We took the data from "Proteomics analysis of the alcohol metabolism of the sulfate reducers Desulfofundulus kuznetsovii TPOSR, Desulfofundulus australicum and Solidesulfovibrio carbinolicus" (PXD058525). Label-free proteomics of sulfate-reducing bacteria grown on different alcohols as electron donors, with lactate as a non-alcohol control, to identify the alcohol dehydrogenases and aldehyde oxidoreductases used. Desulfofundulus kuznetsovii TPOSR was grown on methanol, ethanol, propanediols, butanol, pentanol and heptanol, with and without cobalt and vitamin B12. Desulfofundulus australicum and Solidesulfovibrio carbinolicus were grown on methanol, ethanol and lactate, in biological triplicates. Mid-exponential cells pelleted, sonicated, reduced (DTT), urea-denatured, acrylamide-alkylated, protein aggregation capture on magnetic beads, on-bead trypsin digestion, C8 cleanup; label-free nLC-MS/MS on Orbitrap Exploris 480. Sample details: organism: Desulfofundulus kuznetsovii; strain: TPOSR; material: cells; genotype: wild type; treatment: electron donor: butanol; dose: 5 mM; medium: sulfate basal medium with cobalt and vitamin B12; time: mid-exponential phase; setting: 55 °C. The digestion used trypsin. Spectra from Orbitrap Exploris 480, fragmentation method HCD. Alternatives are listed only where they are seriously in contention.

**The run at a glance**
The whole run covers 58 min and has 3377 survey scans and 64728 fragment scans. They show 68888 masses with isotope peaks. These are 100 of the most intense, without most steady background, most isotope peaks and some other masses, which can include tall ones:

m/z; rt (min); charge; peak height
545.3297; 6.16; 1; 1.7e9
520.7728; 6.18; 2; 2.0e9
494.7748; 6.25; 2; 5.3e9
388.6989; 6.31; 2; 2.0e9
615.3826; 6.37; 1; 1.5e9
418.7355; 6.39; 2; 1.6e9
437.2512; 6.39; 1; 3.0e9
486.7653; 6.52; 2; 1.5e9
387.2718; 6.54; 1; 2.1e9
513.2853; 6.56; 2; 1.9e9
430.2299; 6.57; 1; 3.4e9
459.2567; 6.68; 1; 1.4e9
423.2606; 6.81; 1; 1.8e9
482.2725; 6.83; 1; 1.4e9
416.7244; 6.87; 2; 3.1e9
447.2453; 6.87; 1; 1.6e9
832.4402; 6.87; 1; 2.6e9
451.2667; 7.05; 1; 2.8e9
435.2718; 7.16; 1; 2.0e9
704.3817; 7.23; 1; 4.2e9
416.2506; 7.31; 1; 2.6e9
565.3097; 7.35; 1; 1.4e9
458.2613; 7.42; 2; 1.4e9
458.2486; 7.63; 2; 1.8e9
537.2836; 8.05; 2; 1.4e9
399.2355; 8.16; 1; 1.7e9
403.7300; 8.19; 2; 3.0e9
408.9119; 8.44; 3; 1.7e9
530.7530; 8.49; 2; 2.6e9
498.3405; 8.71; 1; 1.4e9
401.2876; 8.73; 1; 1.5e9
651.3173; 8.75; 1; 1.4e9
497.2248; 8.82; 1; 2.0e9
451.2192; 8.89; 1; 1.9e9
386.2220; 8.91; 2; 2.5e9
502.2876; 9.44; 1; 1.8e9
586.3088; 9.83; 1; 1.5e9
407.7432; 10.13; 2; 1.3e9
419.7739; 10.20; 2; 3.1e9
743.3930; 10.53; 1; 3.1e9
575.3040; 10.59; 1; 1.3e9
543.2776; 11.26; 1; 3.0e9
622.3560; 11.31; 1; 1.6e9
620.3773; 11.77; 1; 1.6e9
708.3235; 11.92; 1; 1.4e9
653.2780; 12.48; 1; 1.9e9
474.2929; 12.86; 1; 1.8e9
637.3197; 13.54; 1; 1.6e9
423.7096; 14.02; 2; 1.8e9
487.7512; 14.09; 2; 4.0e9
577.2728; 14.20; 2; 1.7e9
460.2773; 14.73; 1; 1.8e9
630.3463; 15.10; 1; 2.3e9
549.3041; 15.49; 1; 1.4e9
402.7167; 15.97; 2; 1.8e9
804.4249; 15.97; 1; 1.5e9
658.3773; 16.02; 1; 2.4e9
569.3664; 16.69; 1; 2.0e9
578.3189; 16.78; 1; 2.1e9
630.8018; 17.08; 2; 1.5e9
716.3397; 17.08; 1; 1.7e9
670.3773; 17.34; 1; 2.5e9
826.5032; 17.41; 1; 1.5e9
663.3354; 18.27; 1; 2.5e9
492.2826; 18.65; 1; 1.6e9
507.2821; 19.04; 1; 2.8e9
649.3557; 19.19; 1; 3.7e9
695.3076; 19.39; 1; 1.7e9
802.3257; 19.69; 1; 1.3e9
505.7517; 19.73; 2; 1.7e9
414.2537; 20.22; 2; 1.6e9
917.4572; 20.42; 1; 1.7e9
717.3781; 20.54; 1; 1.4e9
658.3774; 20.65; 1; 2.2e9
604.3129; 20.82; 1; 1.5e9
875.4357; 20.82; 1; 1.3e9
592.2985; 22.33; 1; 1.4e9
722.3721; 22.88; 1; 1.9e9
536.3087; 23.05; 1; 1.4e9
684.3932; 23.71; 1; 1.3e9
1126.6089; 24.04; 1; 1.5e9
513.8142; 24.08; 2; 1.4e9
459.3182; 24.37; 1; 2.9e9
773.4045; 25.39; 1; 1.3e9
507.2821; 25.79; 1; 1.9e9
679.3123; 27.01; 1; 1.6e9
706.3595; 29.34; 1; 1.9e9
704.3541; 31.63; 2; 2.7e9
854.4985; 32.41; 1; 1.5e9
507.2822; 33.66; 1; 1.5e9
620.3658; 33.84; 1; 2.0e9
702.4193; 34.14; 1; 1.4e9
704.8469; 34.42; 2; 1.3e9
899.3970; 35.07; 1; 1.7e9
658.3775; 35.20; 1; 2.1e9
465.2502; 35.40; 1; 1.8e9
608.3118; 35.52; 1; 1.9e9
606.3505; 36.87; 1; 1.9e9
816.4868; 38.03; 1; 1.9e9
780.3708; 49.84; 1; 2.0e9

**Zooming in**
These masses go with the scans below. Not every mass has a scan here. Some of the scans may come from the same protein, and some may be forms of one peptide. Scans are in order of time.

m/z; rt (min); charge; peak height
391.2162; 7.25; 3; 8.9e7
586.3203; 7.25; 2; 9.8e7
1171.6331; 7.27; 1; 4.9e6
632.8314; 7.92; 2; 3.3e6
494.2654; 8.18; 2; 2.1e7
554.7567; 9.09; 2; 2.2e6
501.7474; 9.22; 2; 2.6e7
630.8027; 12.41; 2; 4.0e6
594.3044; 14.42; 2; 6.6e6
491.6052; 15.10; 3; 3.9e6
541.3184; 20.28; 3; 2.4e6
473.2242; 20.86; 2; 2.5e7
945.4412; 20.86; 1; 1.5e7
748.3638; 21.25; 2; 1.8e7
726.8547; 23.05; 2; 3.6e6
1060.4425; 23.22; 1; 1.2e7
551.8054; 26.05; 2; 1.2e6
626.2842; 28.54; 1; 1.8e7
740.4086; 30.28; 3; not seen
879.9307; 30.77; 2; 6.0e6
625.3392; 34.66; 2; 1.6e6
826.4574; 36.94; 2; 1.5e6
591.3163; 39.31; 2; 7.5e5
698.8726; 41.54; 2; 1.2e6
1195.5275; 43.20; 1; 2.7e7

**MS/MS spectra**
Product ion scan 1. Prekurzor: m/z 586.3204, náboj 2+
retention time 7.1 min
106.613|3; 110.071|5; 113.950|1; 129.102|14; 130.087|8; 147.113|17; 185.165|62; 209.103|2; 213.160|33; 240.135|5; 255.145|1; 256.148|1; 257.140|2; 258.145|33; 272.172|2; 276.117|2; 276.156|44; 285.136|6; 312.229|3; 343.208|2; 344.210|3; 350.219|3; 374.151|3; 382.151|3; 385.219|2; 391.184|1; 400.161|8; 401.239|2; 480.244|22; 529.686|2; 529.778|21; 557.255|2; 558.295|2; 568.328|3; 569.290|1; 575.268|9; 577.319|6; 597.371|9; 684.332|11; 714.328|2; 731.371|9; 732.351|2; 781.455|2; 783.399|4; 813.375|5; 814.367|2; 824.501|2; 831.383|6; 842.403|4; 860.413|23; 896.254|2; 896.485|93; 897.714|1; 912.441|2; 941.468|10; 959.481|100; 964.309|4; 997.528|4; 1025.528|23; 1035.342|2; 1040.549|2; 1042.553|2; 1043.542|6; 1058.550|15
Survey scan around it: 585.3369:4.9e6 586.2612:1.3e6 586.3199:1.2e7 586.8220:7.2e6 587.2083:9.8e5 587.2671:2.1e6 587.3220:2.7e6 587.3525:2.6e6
Fragment annotation: y1 +K at 147.113, y2 +E at 276.156, y3 +D at 391.184, y5 +PS at 575.268, y6 +R at 731.371, y7 +E at 860.413, y8 +V at 959.481, y8++ at 480.244, y9 +V at 1058.550, y9++ at 529.778, b2 +LV at 213.160, b3 +V at 312.229, b5 +ER at 597.371, b7 +PS at 781.455, b8 +D at 896.485, b9 +E at 1025.528, y1-H2O at 129.102, y1-NH3 at 130.087, y2-H2O at 258.145, y5-H2O at 557.255, y7-H2O at 842.403, y8-H2O at 941.468, a2 at 185.165, a9 at 997.528, precursor-H2O++ at 577.319, int(VER) at 385.219
Suggested sequence: LVVERPSDEK (very strong)
From: Large ribosomal subunit protein uL6 (rplF, A0A1M6G997, Desulfofundulus thermosubterraneus)

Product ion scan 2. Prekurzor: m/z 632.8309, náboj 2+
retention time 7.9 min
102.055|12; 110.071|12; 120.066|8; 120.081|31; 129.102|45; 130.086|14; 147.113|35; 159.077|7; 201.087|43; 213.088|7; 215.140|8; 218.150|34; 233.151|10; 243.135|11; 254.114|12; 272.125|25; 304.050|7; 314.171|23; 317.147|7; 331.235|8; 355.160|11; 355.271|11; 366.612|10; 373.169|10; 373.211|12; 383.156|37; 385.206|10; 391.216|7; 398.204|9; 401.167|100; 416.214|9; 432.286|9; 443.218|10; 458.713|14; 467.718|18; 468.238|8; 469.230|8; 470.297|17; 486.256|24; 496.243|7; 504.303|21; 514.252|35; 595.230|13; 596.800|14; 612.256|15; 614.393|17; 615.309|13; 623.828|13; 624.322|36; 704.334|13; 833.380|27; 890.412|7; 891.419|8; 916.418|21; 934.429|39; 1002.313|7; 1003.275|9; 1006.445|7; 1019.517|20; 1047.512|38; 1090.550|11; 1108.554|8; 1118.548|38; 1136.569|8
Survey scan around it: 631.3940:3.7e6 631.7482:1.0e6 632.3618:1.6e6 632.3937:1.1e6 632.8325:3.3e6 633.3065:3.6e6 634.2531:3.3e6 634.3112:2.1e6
Fragment annotation: y1 +K at 147.113, y2 +A at 218.150, y3 +L at 331.235, y4 +T at 432.286, y10 at 1108.554, b6 at 704.334, b7 +E at 833.380, b8 +T at 934.429, b8++ at 467.718, b9 +L at 1047.512, b10 +A at 1118.548, y1-H2O at 129.102, y1-NH3 at 130.086, y10-H2O at 1090.550, b8-H2O at 916.418, b8-H2O++ at 458.713, a9 at 1019.517, precursor-H2O++ at 623.828, precursor-NH3++ at 624.322, E immonium at 102.055
Suggested sequence: RYPASEETLAK (very strong)
From: Beta-ketoacyl-[acyl-carrier-protein] synthase III (fabH, A0A1M4UAU5, Desulfofundulus australicus)

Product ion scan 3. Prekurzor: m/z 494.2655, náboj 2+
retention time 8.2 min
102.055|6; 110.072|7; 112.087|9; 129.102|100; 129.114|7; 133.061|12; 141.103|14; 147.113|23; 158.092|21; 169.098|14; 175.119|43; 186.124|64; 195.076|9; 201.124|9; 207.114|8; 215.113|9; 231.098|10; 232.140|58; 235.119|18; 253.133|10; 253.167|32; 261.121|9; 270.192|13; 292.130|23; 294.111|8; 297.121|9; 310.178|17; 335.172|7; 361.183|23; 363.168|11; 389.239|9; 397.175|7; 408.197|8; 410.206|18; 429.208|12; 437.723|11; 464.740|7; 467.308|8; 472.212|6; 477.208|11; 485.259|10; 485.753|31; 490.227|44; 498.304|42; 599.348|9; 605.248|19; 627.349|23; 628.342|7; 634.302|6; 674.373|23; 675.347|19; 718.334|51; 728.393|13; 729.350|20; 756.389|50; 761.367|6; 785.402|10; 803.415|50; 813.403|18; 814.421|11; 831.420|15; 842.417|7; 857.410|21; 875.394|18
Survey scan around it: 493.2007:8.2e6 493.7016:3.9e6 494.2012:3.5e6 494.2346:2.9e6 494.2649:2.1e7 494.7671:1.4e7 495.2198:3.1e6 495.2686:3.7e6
Fragment annotation: y1 +R at 175.119, y2 +G at 232.140, y3 +E at 361.183, y4 +E at 490.227, y5 +D at 605.248, y6 +L at 718.334, y7++ +R at 437.723, b2 +IR at 270.192, b4 +LD at 498.304, b5 +E at 627.349, b6 +E at 756.389, b7 +G at 813.403, y1-NH3 at 158.092, y2-NH3 at 215.113, y4-H2O at 472.212, y7-NH3 at 857.410, y7-NH3++ at 429.208, b2-NH3 at 253.167, a5 at 599.348, a6 at 728.393, precursor-H2O++ at 485.259, precursor-NH3++ at 485.753, E immonium at 102.055, R-NH3 immonium at 112.087, R immonium at 129.114
Suggested sequence: IRLDEEGR (very strong)
From: Large ribosomal subunit protein uL6 (rplF, A0A1M6G997, Desulfofundulus thermosubterraneus)

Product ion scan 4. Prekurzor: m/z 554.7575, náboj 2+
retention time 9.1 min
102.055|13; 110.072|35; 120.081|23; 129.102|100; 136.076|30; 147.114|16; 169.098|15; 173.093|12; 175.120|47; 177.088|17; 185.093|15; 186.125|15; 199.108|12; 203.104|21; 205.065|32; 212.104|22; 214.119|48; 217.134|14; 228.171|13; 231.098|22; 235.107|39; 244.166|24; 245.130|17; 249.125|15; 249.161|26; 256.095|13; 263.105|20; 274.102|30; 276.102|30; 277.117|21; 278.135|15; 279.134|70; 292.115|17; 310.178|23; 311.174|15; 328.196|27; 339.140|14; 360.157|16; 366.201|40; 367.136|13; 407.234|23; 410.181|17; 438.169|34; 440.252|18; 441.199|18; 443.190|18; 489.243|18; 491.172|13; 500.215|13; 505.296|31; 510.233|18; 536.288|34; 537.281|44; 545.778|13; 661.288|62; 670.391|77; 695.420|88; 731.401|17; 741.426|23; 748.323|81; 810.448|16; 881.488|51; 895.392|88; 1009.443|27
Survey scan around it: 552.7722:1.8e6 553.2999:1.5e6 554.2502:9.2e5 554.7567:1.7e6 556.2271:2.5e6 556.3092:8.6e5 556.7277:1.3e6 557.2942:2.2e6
Fragment annotation: y1 +R at 175.120, y4 +QEG at 489.243, y6 +GD at 661.288, y8 +FS at 895.392, y9 +N at 1009.443, b2 +VN at 214.119, b7 at 748.323, a2 at 186.125, E immonium at 102.055, F immonium at 120.081
Suggested sequence: VNFSGDQEGR (very strong)
From: S-layer homology domain-containing protein (SAMN02745218_02866, A0A1M5DMD2, Desulfofundulus australicus)

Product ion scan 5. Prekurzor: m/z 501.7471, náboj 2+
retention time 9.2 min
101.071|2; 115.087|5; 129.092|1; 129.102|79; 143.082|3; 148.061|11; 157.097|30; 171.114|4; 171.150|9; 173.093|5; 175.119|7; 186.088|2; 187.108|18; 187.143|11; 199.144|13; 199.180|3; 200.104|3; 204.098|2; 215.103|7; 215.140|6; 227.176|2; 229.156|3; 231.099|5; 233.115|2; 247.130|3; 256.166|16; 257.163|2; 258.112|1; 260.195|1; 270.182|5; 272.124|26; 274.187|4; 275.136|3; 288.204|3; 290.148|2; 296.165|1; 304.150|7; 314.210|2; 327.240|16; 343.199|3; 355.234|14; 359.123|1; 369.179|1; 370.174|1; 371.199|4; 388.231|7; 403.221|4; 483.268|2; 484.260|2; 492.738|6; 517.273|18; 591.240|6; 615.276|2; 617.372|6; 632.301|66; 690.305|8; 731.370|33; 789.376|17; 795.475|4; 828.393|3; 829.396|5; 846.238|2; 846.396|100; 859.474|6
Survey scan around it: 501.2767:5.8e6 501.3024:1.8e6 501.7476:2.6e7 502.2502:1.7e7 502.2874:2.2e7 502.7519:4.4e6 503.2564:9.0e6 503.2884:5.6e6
Fragment annotation: y1 +R at 175.119, y2 +V at 274.187, y3 +N at 388.231, y4 +E at 517.273, y5 +D at 632.301, y6 +V at 731.370, y7 +D at 846.396, b2 +GV at 157.097, b3 +D at 272.124, y2-NH3 at 257.163, y5-NH3 at 615.276, y7-H2O at 828.393, a2 at 129.102, precursor-H2O++ at 492.738, int(VD-CO) at 187.108, int(VD) at 215.103, int(DEN) at 359.123
Suggested sequence: GVDVDENVR (very strong)
From: Aspartate--tRNA(Asp/Asn) ligase (aspS, A0A1M6IE55, Desulfofundulus thermosubterraneus)

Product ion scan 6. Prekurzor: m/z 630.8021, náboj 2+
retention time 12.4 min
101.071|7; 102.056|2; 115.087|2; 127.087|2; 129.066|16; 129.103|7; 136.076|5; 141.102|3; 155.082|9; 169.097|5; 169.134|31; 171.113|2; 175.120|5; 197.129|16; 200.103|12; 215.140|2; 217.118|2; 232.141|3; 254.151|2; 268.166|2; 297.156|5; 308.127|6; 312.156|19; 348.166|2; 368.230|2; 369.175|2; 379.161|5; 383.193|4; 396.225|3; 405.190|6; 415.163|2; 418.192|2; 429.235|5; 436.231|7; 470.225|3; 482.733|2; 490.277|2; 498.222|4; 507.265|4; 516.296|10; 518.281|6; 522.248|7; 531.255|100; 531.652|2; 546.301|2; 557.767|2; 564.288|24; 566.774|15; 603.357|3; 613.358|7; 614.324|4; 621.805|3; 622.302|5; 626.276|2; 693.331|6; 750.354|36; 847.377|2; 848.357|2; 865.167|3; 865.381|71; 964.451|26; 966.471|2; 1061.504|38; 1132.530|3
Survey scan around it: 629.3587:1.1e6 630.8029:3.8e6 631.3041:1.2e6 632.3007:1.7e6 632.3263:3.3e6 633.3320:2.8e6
Fragment annotation: y1 +R at 175.120, y2 +G at 232.141, y4 +GF at 436.231, y5 +A at 507.265, y6 +G at 564.288, y7 +E at 693.331, y8 +G at 750.354, y9 +D at 865.381, y10 +V at 964.451, y10++ at 482.733, y11 +P at 1061.504, y11++ at 531.255, y12 +A at 1132.530, y12++ at 566.774, b2 +GA at 129.066, b3 +A at 200.103, b4 +P at 297.156, b5 +V at 396.225, y9-H2O at 847.377, y9-NH3 at 848.357, y11-H2O++ at 522.248, y12-H2O++ at 557.767, a2 at 101.071, a5 at 368.230, int(AP-CO) at 141.102, int(AP) at 169.097, int(PV-CO) at 169.134, int(PV) at 197.129, int(APV) at 268.166, int(PVD) at 312.156, int(PVDG) at 369.175, int(APVD) at 383.193, int(PVDGE) at 498.222, E immonium at 102.056
Suggested sequence: GAAPVDGEGAGFGR (very strong)
From: S-layer homology domain-containing protein (SAMN02745218_02866, A0A1M5DMD2, Desulfofundulus australicus)

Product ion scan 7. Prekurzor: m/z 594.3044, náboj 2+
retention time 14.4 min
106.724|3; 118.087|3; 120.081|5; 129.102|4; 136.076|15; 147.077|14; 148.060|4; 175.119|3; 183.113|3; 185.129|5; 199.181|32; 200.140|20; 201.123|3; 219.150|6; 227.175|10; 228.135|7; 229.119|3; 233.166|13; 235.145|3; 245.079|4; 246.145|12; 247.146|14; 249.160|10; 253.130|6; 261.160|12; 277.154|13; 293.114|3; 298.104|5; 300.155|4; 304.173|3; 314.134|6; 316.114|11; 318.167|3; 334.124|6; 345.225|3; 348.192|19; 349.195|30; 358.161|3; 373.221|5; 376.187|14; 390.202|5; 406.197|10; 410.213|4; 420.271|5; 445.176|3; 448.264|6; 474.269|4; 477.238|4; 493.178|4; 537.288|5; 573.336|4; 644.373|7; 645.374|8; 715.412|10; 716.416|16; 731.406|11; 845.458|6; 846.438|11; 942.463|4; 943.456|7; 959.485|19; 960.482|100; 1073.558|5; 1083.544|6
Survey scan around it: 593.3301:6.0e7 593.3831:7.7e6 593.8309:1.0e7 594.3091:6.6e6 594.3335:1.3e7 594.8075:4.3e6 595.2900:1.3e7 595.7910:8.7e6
Fragment annotation: y1 +R at 175.119, y3 +GI at 345.225, y4 +E at 474.269, y5 +V at 573.336, y7 +GT at 731.406, y8 +D at 846.438, y9 +N at 960.482, y10 +L at 1073.558, y10++ at 537.288, b2 +NL at 228.135, y9-H2O at 942.463, y9-NH3 at 943.456, a2 at 200.140, int(EGI) at 300.155
Suggested sequence: NLNDGTVEGIR (very strong)
From: Carbamoyl phosphate synthase small chain (carA, A0A1M6BSX3, Desulfofundulus thermosubterraneus)

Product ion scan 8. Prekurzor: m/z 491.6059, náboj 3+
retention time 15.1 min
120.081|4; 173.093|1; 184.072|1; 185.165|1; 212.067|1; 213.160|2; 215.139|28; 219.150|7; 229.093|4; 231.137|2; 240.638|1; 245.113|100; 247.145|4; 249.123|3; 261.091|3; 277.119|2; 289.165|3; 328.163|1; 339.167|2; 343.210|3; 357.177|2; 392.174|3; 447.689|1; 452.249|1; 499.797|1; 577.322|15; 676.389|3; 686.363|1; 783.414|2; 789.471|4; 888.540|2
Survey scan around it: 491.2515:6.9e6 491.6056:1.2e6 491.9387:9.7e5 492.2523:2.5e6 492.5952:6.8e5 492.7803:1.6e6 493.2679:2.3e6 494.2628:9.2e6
Fragment annotation: y3 +PAR at 343.210, y4++ +H at 240.638, y5 +P at 577.322, y5++ at 289.165, y6 +V at 676.389, y7 +L at 789.471, y8 +V at 888.540, b2 +NN at 229.093, b3 +V at 328.163, b2-NH3 at 212.067
Suggested sequence: NNVEQVLVPHPAR (very strong)
From: S-layer homology domain-containing protein (SAMN02745218_02866, A0A1M5DMD2, Desulfofundulus australicus)

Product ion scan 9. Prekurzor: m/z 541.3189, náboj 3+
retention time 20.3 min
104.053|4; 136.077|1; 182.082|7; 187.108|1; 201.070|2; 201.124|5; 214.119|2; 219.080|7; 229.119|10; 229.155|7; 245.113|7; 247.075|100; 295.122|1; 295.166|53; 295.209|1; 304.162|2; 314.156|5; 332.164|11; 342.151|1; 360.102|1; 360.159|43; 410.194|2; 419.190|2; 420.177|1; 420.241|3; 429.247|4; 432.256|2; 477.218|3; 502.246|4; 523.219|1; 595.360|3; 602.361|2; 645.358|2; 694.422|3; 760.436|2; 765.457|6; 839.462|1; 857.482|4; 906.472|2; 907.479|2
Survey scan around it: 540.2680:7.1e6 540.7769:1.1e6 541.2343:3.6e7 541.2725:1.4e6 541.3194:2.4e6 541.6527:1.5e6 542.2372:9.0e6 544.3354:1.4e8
Fragment annotation: y4 at 432.256, y6 +GI at 602.361, y8 +GT at 760.436, y9 +P at 857.482, y9++ at 429.247, b5 at 595.360, b6 +V at 694.422, b7 +A at 765.457, y9-H2O at 839.462, y9-H2O++ at 420.241
Suggested sequence: IRPDLVAPGTGIVSAR (strong)
From: a variant or close relative of S-layer homology domain-containing protein (SAMN02745218_02866, A0A1M5DMD2, Desulfofundulus australicus)

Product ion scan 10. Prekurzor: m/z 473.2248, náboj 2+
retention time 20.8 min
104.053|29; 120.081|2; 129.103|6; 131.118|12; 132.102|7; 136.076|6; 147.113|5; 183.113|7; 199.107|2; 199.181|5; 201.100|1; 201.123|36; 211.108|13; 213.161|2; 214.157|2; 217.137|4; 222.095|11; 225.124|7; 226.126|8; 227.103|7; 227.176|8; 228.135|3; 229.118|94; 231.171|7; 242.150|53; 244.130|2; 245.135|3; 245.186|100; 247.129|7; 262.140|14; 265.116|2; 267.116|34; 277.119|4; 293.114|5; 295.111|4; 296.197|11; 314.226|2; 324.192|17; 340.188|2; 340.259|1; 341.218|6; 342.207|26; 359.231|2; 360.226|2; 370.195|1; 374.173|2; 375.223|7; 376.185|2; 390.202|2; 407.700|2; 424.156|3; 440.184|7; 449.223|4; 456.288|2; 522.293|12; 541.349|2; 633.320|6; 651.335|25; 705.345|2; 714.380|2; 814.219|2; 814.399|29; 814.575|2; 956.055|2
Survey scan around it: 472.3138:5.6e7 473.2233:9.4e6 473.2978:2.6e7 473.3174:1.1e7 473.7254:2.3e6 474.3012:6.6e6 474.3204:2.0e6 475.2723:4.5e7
Fragment annotation: y1 +K at 147.113, y2 +D at 262.140, y3 +I at 375.223, y4 +F at 522.293, y5 +E at 651.335, y6 +Y at 814.399, y6++ at 407.700, b2 +MY at 295.111, b3 +E at 424.156, y1-H2O at 129.103, y2-H2O at 244.130, y5-H2O at 633.320, a2 at 267.116, int(FID) at 376.185, int(EFI) at 390.202, int(YEF) at 440.184, M immonium at 104.053, F immonium at 120.081, Y immonium at 136.076
Suggested sequence: MYEFIDK (very strong)
From: Large ribosomal subunit protein uL5 (rplE, A0A1M6G908, Desulfofundulus thermosubterraneus)

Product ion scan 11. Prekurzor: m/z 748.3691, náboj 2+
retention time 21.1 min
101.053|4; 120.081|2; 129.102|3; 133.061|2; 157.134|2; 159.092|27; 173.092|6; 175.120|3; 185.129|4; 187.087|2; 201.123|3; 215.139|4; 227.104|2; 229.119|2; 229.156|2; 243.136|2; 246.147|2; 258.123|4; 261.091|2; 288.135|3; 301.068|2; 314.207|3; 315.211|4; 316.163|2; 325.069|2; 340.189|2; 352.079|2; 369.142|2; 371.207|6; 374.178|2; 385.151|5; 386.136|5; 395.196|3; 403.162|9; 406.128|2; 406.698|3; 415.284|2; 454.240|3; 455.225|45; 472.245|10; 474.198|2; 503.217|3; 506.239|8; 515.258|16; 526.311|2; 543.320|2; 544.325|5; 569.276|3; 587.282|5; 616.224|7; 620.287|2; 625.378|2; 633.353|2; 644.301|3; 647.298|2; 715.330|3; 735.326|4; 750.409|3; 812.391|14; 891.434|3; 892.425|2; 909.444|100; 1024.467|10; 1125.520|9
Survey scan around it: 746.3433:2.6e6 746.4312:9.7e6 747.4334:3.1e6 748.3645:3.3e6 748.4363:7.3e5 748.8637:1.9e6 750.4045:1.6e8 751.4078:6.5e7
Fragment annotation: y1 +R at 175.120, y5 at 515.258, y6 +E at 644.301, y8 +PA at 812.391, y8++ at 406.698, y9 +P at 909.444, y9++ at 455.225, y10 +D at 1024.467, y11 +T at 1125.520, b2 +LA at 185.129, b3 +W at 371.207, b5 +TD at 587.282, y9-H2O at 891.434, y9-NH3 at 892.425, y12-H2O++ at 647.298, b5-H2O at 569.276, a2 at 157.134, int(EP) at 227.104, int(AW) at 258.123, int(WT) at 288.135, int(WTD-H2O) at 385.151, int(PPAE) at 395.196, int(WTD) at 403.162, int(AWTD) at 474.198, W immonium at 159.092
Suggested sequence: LAWTDPPAEPGADR (strong)
From: S-layer homology domain-containing protein (SAMN02745218_02866, A0A1M5DMD2, Desulfofundulus australicus)

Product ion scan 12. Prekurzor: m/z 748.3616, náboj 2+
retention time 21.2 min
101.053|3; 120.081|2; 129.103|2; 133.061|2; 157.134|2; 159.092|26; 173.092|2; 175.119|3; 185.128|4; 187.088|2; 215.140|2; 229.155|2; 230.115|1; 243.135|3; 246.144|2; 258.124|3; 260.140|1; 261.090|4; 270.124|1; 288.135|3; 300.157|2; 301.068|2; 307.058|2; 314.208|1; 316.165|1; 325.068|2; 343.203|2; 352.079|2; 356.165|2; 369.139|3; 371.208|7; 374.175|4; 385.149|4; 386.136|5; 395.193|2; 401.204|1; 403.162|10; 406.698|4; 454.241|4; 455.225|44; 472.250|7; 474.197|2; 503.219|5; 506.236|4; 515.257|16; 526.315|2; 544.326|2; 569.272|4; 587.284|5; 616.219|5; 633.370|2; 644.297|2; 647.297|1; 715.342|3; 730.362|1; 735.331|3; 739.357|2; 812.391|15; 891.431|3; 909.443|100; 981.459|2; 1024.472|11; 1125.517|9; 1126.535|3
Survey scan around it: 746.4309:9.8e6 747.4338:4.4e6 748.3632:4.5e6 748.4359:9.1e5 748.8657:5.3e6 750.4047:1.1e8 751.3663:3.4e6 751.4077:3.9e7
Same precursor as scan 11 and at about the same time. Shared peaks include scan 11's y5, y6, y8, y8++, y9, y9++, y10 and y11.
Fragment annotation: y1 +R at 175.119, y5 at 515.257, y6 +E at 644.297, y7 +A at 715.342, y8 +P at 812.391, y8++ at 406.698, y9 +P at 909.443, y9++ at 455.225, y10 +D at 1024.472, y11 +T at 1125.517, b2 +LA at 185.128, b3 +W at 371.208, b4 +T at 472.250, b5 +D at 587.284, b9 at 981.459, y9-H2O at 891.431, y12-H2O++ at 647.297, b4-H2O at 454.241, b5-H2O at 569.272, a2 at 157.134, precursor-H2O++ at 739.357, int(AW) at 258.124, int(WT-CO) at 260.140, int(WT-H2O) at 270.124, int(WT) at 288.135, int(WTD-H2O) at 385.149, int(PPAE) at 395.193, int(WTD) at 403.162, int(AWTD) at 474.197, W immonium at 159.092
Suggested sequence: LAWTDPPAEPGADR (very strong)
From: S-layer homology domain-containing protein (SAMN02745218_02866, A0A1M5DMD2, Desulfofundulus australicus)

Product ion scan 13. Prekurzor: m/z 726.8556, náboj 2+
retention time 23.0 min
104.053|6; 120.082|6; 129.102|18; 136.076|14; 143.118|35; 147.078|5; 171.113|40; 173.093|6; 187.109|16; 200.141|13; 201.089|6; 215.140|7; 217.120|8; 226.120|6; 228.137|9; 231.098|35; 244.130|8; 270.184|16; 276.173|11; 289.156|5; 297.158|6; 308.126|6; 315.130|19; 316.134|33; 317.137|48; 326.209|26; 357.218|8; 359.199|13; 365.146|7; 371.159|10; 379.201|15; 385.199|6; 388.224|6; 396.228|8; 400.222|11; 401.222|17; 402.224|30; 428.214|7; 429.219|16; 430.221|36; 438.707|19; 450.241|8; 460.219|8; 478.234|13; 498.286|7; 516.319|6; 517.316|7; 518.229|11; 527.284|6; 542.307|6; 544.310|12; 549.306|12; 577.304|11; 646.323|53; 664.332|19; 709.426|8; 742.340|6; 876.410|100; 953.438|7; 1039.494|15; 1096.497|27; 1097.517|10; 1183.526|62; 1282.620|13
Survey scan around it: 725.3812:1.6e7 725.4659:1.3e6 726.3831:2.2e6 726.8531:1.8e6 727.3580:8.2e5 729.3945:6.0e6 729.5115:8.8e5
Fragment annotation: y2 +PD at 231.098, y3 +K at 359.199, y6 +GTF at 664.332, y8 +PD at 876.410, y8++ at 438.707, y10 +GY at 1096.497, y11 +S at 1183.526, y12 +V at 1282.620, b2 +GI at 171.113, b3 +V at 270.184, b4 +S at 357.218, b6 +GY at 577.304, y6-H2O at 646.323, b5-H2O at 396.228, a2 at 143.118, a6 at 549.306, int(VS) at 187.109, int(VSG-H2O) at 226.120, int(VSG) at 244.130, int(FK) at 276.173, int(SGY) at 308.126, int(PDGT) at 371.159, int(PDGTF) at 518.229, F immonium at 120.082, Y immonium at 136.076
Suggested sequence: GIVSGYPDGTFKPD (very strong)
From: S-layer homology domain-containing protein (SAMN02745218_02866, A0A1M5DMD2, Desulfofundulus australicus)

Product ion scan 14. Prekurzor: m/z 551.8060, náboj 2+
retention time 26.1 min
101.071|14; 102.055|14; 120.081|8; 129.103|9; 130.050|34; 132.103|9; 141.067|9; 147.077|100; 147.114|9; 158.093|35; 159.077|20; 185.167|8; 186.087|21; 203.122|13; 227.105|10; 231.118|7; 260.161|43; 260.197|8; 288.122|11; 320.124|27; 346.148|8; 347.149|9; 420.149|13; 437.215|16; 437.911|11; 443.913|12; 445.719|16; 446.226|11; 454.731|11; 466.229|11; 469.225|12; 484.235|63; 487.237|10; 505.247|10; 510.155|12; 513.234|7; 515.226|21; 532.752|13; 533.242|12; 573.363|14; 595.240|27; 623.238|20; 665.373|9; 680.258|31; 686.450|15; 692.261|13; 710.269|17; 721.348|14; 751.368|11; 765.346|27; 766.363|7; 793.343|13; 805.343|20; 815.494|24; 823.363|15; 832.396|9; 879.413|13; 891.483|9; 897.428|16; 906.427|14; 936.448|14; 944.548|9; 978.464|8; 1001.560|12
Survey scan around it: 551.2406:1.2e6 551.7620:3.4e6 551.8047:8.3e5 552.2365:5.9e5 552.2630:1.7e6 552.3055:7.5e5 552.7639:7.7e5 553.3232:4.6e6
Fragment annotation: y1 +K at 147.114, y2 +L at 260.197, y5 +EAI at 573.363, y6 +I at 686.450, y7 +E at 815.494, y8 +E at 944.548, y9 +G at 1001.560, b2 +TG at 159.077, b3 +E at 288.122, y1-H2O at 129.103, b2-H2O at 141.067, E immonium at 102.055
Suggested sequence: TGEEIEAILK (strong)
From: Aspartate--tRNA(Asp/Asn) ligase (aspS, A0A1M6IE55, Desulfofundulus thermosubterraneus)

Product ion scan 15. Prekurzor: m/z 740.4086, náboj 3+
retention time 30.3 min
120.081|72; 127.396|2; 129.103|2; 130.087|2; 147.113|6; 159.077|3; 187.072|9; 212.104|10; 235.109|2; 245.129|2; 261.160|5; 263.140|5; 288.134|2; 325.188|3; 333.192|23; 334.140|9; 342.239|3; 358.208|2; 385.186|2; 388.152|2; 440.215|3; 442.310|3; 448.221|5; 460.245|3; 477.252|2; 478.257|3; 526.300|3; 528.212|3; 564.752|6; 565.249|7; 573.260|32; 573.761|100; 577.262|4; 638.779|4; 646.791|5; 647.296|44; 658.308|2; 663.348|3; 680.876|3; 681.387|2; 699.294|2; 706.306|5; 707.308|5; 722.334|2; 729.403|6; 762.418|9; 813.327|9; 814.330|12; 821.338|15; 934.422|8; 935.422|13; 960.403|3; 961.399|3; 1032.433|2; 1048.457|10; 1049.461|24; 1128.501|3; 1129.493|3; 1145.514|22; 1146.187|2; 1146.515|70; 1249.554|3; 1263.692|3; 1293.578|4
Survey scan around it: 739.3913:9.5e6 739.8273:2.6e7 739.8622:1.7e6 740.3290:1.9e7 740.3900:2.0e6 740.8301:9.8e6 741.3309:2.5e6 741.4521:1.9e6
Fragment annotation: y1 +K at 147.113, y2 +N at 261.160, y3 +P at 358.208, y5 +PA at 526.300, y12 at 1263.692, y13++ +P at 680.876, y14++ +P at 729.403, b6 at 663.348, b7 +V at 762.418, y1-H2O at 129.103, y1-NH3 at 130.087
Suggested sequence: SHPVEIVPPPGLEIEVPAPNK (moderate)
From: Large ribosomal subunit protein uL6 (rplF, A0A1M6G997, Desulfofundulus thermosubterraneus), if the peptide is right

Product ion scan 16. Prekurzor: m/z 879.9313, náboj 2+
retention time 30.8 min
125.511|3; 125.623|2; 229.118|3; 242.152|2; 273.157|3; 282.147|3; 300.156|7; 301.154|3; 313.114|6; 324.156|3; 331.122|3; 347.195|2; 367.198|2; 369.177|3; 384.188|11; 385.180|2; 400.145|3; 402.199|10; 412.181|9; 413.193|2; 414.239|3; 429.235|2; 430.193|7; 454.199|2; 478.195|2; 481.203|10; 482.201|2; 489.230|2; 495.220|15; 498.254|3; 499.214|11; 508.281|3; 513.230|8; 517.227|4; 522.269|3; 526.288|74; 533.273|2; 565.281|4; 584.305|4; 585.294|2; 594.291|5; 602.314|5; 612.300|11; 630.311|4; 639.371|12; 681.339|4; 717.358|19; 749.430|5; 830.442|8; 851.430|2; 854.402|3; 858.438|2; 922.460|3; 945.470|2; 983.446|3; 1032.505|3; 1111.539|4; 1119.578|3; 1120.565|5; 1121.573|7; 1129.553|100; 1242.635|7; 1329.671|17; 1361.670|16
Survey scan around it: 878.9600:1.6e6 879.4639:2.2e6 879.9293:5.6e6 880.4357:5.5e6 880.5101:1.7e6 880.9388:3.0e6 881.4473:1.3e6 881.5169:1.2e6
Fragment annotation: y3 +AEK at 347.195, y4 +W at 533.273, y6 +PS at 717.358, y7 +L at 830.442, y8 +D at 945.470, y9 +S at 1032.505, y10 +P at 1129.553, y10++ at 565.281, y11 +I at 1242.635, y12 +S at 1329.671, b4 at 331.122, b5 +V at 430.193, b6 +S at 517.227, b7 +I at 630.311, y10-H2O at 1111.539, b4-H2O at 313.114, b5-H2O at 412.181, b6-H2O at 499.214, b7-H2O at 612.300, a5 at 402.199, a6 at 489.230, a7 at 602.314, int(DL) at 229.118, int(GSGV) at 301.154
Suggested sequence: EGSGVSIPSDLPSWAEK (very strong)
From: S-layer homology domain-containing protein (SAMN02745218_02866, A0A1M5DMD2, Desulfofundulus australicus)

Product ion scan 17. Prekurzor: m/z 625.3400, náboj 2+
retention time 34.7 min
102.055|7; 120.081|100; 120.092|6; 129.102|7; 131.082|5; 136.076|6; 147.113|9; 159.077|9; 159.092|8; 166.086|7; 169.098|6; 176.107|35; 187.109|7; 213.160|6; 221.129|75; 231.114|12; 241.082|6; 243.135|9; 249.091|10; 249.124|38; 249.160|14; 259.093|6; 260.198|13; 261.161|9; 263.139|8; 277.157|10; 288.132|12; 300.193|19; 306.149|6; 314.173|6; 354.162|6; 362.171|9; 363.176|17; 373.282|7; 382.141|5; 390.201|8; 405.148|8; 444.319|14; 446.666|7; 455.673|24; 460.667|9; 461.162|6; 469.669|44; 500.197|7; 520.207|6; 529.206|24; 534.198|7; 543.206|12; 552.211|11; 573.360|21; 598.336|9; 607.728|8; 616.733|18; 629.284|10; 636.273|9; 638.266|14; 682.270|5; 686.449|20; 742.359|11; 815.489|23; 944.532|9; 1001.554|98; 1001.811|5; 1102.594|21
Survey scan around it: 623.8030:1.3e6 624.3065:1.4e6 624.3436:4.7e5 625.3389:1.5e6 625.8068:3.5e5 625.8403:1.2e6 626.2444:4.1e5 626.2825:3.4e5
Relative to scan 14, the neutral mass is about 147.07 Da heavier. The peaks in common include scan 14's y1, y2, y5, y6, y7, y8 and y9. Shifted by that mass: scan 14's b2 to 306.149 (b3 here).
Fragment annotation: y1 +K at 147.113, y2 +L at 260.198, y3 +I at 373.282, y4 +A at 444.319, y5 +E at 573.360, y6 +I at 686.449, y7 +E at 815.489, y8 +E at 944.532, y9 +G at 1001.554, y10 +T at 1102.594, b2 +FT at 249.124, b3 +G at 306.149, y1-H2O at 129.102, b2-H2O at 231.114, b3-H2O at 288.132, a2 at 221.129, int(TG-CO) at 131.082, int(TG) at 159.077, int(EE-H2O) at 241.082, int(EI) at 243.135, int(EE) at 259.093, int(IEA) at 314.173, E immonium at 102.055, F immonium at 120.081
Suggested sequence: FTGEEIEAILK (very strong)
From: Aspartate--tRNA(Asp/Asn) ligase (aspS, A0A1M6IE55, Desulfofundulus thermosubterraneus)

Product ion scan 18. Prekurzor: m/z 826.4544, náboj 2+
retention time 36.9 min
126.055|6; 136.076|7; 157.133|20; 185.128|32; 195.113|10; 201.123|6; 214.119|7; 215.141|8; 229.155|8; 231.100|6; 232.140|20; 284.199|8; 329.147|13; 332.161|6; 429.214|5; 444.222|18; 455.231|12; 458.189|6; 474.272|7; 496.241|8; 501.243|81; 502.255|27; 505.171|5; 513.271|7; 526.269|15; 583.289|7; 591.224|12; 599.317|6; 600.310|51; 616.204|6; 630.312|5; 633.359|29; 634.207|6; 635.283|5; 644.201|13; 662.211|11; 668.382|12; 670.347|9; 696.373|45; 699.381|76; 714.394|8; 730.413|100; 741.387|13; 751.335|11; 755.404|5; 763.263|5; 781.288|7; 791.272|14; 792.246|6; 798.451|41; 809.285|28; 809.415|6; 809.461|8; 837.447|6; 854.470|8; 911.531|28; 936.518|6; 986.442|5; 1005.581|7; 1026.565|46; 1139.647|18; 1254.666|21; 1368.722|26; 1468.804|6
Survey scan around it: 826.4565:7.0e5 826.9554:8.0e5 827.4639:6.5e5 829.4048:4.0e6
Fragment annotation: y2 +GR at 232.140, y4 +PD at 444.222, y5 +G at 501.243, y6 +V at 600.310, y7 +V at 699.381, y8 +V at 798.451, y9 +L at 911.531, y10 +D at 1026.565, y11 +L at 1139.647, y12 +D at 1254.666, y13 +N at 1368.722, b2 +AL at 185.128, b3 +V at 284.199, b5 +ND at 513.271, b7 +LD at 741.387, b8 +L at 854.470, y6-NH3 at 583.289, b5-NH3 at 496.241, b8-NH3 at 837.447, b9-NH3 at 936.518, a2 at 157.133, int(VN) at 214.119, int(VND) at 329.147, int(NDLD) at 458.189
Suggested sequence: ALVNDLDLVVVGPDGR (very strong)
From: a variant or close relative of S-layer homology domain-containing protein (SAMN02745218_02866, A0A1M5DMD2, Desulfofundulus australicus)

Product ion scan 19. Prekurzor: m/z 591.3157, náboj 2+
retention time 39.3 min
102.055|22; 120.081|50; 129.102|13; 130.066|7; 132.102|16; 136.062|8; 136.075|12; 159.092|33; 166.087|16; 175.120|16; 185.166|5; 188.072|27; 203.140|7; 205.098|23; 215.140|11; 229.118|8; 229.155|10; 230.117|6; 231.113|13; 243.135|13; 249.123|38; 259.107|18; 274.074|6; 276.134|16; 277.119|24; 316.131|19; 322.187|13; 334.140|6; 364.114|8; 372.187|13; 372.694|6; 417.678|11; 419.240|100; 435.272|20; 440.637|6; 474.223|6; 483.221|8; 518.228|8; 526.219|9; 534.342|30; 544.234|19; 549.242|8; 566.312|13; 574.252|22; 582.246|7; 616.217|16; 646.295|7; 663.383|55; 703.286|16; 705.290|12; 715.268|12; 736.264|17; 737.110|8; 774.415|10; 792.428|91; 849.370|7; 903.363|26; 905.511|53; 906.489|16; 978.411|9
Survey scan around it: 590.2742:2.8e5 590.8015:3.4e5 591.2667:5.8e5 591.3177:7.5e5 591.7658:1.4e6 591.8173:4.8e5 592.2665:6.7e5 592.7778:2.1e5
Fragment annotation: y1 +R at 175.120, y2 +F at 322.187, y3 +L at 435.272, y4 +V at 534.342, y5 +E at 663.383, y6 +E at 792.428, y7 +I at 905.511, b2 +EF at 277.119, y6-H2O at 774.415, b2-H2O at 259.107, a1 at 102.055, a2 at 249.123, int(IE-CO) at 215.140, int(EV) at 229.118, int(IE) at 243.135, F immonium at 120.081
Suggested sequence: EFIEEVLFR (very strong)
From: Riboflavin biosynthesis protein (SAMN02745219_00311, A0A1M6B508, Desulfofundulus thermosubterraneus)

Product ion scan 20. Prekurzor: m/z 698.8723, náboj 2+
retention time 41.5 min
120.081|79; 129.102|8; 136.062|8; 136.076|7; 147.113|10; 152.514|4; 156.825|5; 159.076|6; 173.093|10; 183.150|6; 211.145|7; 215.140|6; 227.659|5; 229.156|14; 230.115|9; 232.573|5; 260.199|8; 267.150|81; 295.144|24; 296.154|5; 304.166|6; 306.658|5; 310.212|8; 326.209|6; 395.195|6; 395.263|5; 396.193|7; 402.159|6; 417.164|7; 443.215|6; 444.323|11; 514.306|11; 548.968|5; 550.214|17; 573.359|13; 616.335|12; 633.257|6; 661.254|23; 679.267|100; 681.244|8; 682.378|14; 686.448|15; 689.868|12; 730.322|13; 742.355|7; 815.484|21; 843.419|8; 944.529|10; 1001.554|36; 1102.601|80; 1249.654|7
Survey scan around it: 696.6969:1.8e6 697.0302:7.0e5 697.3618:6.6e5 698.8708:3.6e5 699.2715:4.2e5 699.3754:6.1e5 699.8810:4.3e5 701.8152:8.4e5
Relative to scan 17, the neutral mass is about 147.06 Da heavier. The peaks in common include that scan's y2, y4, y5, y6, y7, y8, y9 and y10. Moved by the same mass: that scan's b2 to 396.193 (b3 here).
Fragment annotation: y1 +K at 147.113, y2 +L at 260.199, y4 +AI at 444.323, y5 +E at 573.359, y6 +I at 686.448, y7 +E at 815.484, y8 +E at 944.529, y9 +G at 1001.554, y10 +T at 1102.601, y11 +F at 1249.654, b2 +FF at 295.144, b3 +T at 396.193, y1-H2O at 129.102, y11-H2O++ at 616.335, a2 at 267.150, precursor-H2O++ at 689.868, int(TG) at 159.076, int(TGEE) at 417.164, int(EIEA) at 443.215, F immonium at 120.081
Suggested sequence: FFTGEEIEAILK (very strong)
From: Aspartate--tRNA(Asp/Asn) ligase (aspS, A0A1M6IE55, Desulfofundulus thermosubterraneus)

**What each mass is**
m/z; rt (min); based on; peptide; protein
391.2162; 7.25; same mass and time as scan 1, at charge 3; LVVERPSDEK; rplF
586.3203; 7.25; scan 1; LVVERPSDEK; rplF
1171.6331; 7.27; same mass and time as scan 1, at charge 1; LVVERPSDEK; rplF
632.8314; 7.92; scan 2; RYPASEETLAK; fabH
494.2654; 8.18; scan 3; IRLDEEGR; rplF
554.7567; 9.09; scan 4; VNFSGDQEGR; S-layer homology domain-containing protein (A0A1M5DMD2)
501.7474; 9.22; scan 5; GVDVDENVR; aspS
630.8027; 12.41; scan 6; GAAPVDGEGAGFGR; S-layer homology domain-containing protein (A0A1M5DMD2)
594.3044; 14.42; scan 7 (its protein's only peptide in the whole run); NLNDGTVEGIR; carA (rests on one peptide)
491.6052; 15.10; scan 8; NNVEQVLVPHPAR; S-layer homology domain-containing protein (A0A1M5DMD2)
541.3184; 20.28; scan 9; IRPDLVAPGTGIVSAR; a variant or close relative of S-layer homology domain-containing protein (A0A1M5DMD2)
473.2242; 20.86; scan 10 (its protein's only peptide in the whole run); MYEFIDK; rplE (rests on one peptide)
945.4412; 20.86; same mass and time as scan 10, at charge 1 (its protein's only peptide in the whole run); MYEFIDK; rplE (rests on one peptide)
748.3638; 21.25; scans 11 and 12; LAWTDPPAEPGADR; S-layer homology domain-containing protein (A0A1M5DMD2)
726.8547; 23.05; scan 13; GIVSGYPDGTFKPD; S-layer homology domain-containing protein (A0A1M5DMD2)
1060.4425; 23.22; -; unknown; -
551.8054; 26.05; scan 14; TGEEIEAILK; aspS
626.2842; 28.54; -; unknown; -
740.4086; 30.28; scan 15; SHPVEIVPPPGLEIEVPAPNK (uncertain); rplF, if the peptide is right
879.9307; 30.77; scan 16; EGSGVSIPSDLPSWAEK; S-layer homology domain-containing protein (A0A1M5DMD2)
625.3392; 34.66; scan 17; FTGEEIEAILK; aspS
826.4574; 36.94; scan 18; ALVNDLDLVVVGPDGR; a variant or close relative of S-layer homology domain-containing protein (A0A1M5DMD2)
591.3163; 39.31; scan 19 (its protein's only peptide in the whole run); EFIEEVLFR; Riboflavin biosynthesis protein (A0A1M6B508) (rests on one peptide)
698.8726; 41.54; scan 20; FFTGEEIEAILK; aspS
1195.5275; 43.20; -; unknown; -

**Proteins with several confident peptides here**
- Scans 1 and 3: 2 peptides of Large ribosomal subunit protein uL6 (rplF, A0A1M6G997, Desulfofundulus thermosubterraneus). These scans cover residues 43-60 of its 183 residues. Scan 15 may belong here too.
- Scans 4, 6, 8, 9, 11, 12, 13, 16 and 18: 8 peptides of S-layer homology domain-containing protein (SAMN02745218_02866, A0A1M5DMD2, Desulfofundulus australicus) or of its close relatives.
- Scans 5, 14, 17 and 20: 4 peptides of Aspartate--tRNA(Asp/Asn) ligase (aspS, A0A1M6IE55, Desulfofundulus thermosubterraneus). These scans cover residues 124-132 and 377-388 of its 599 residues.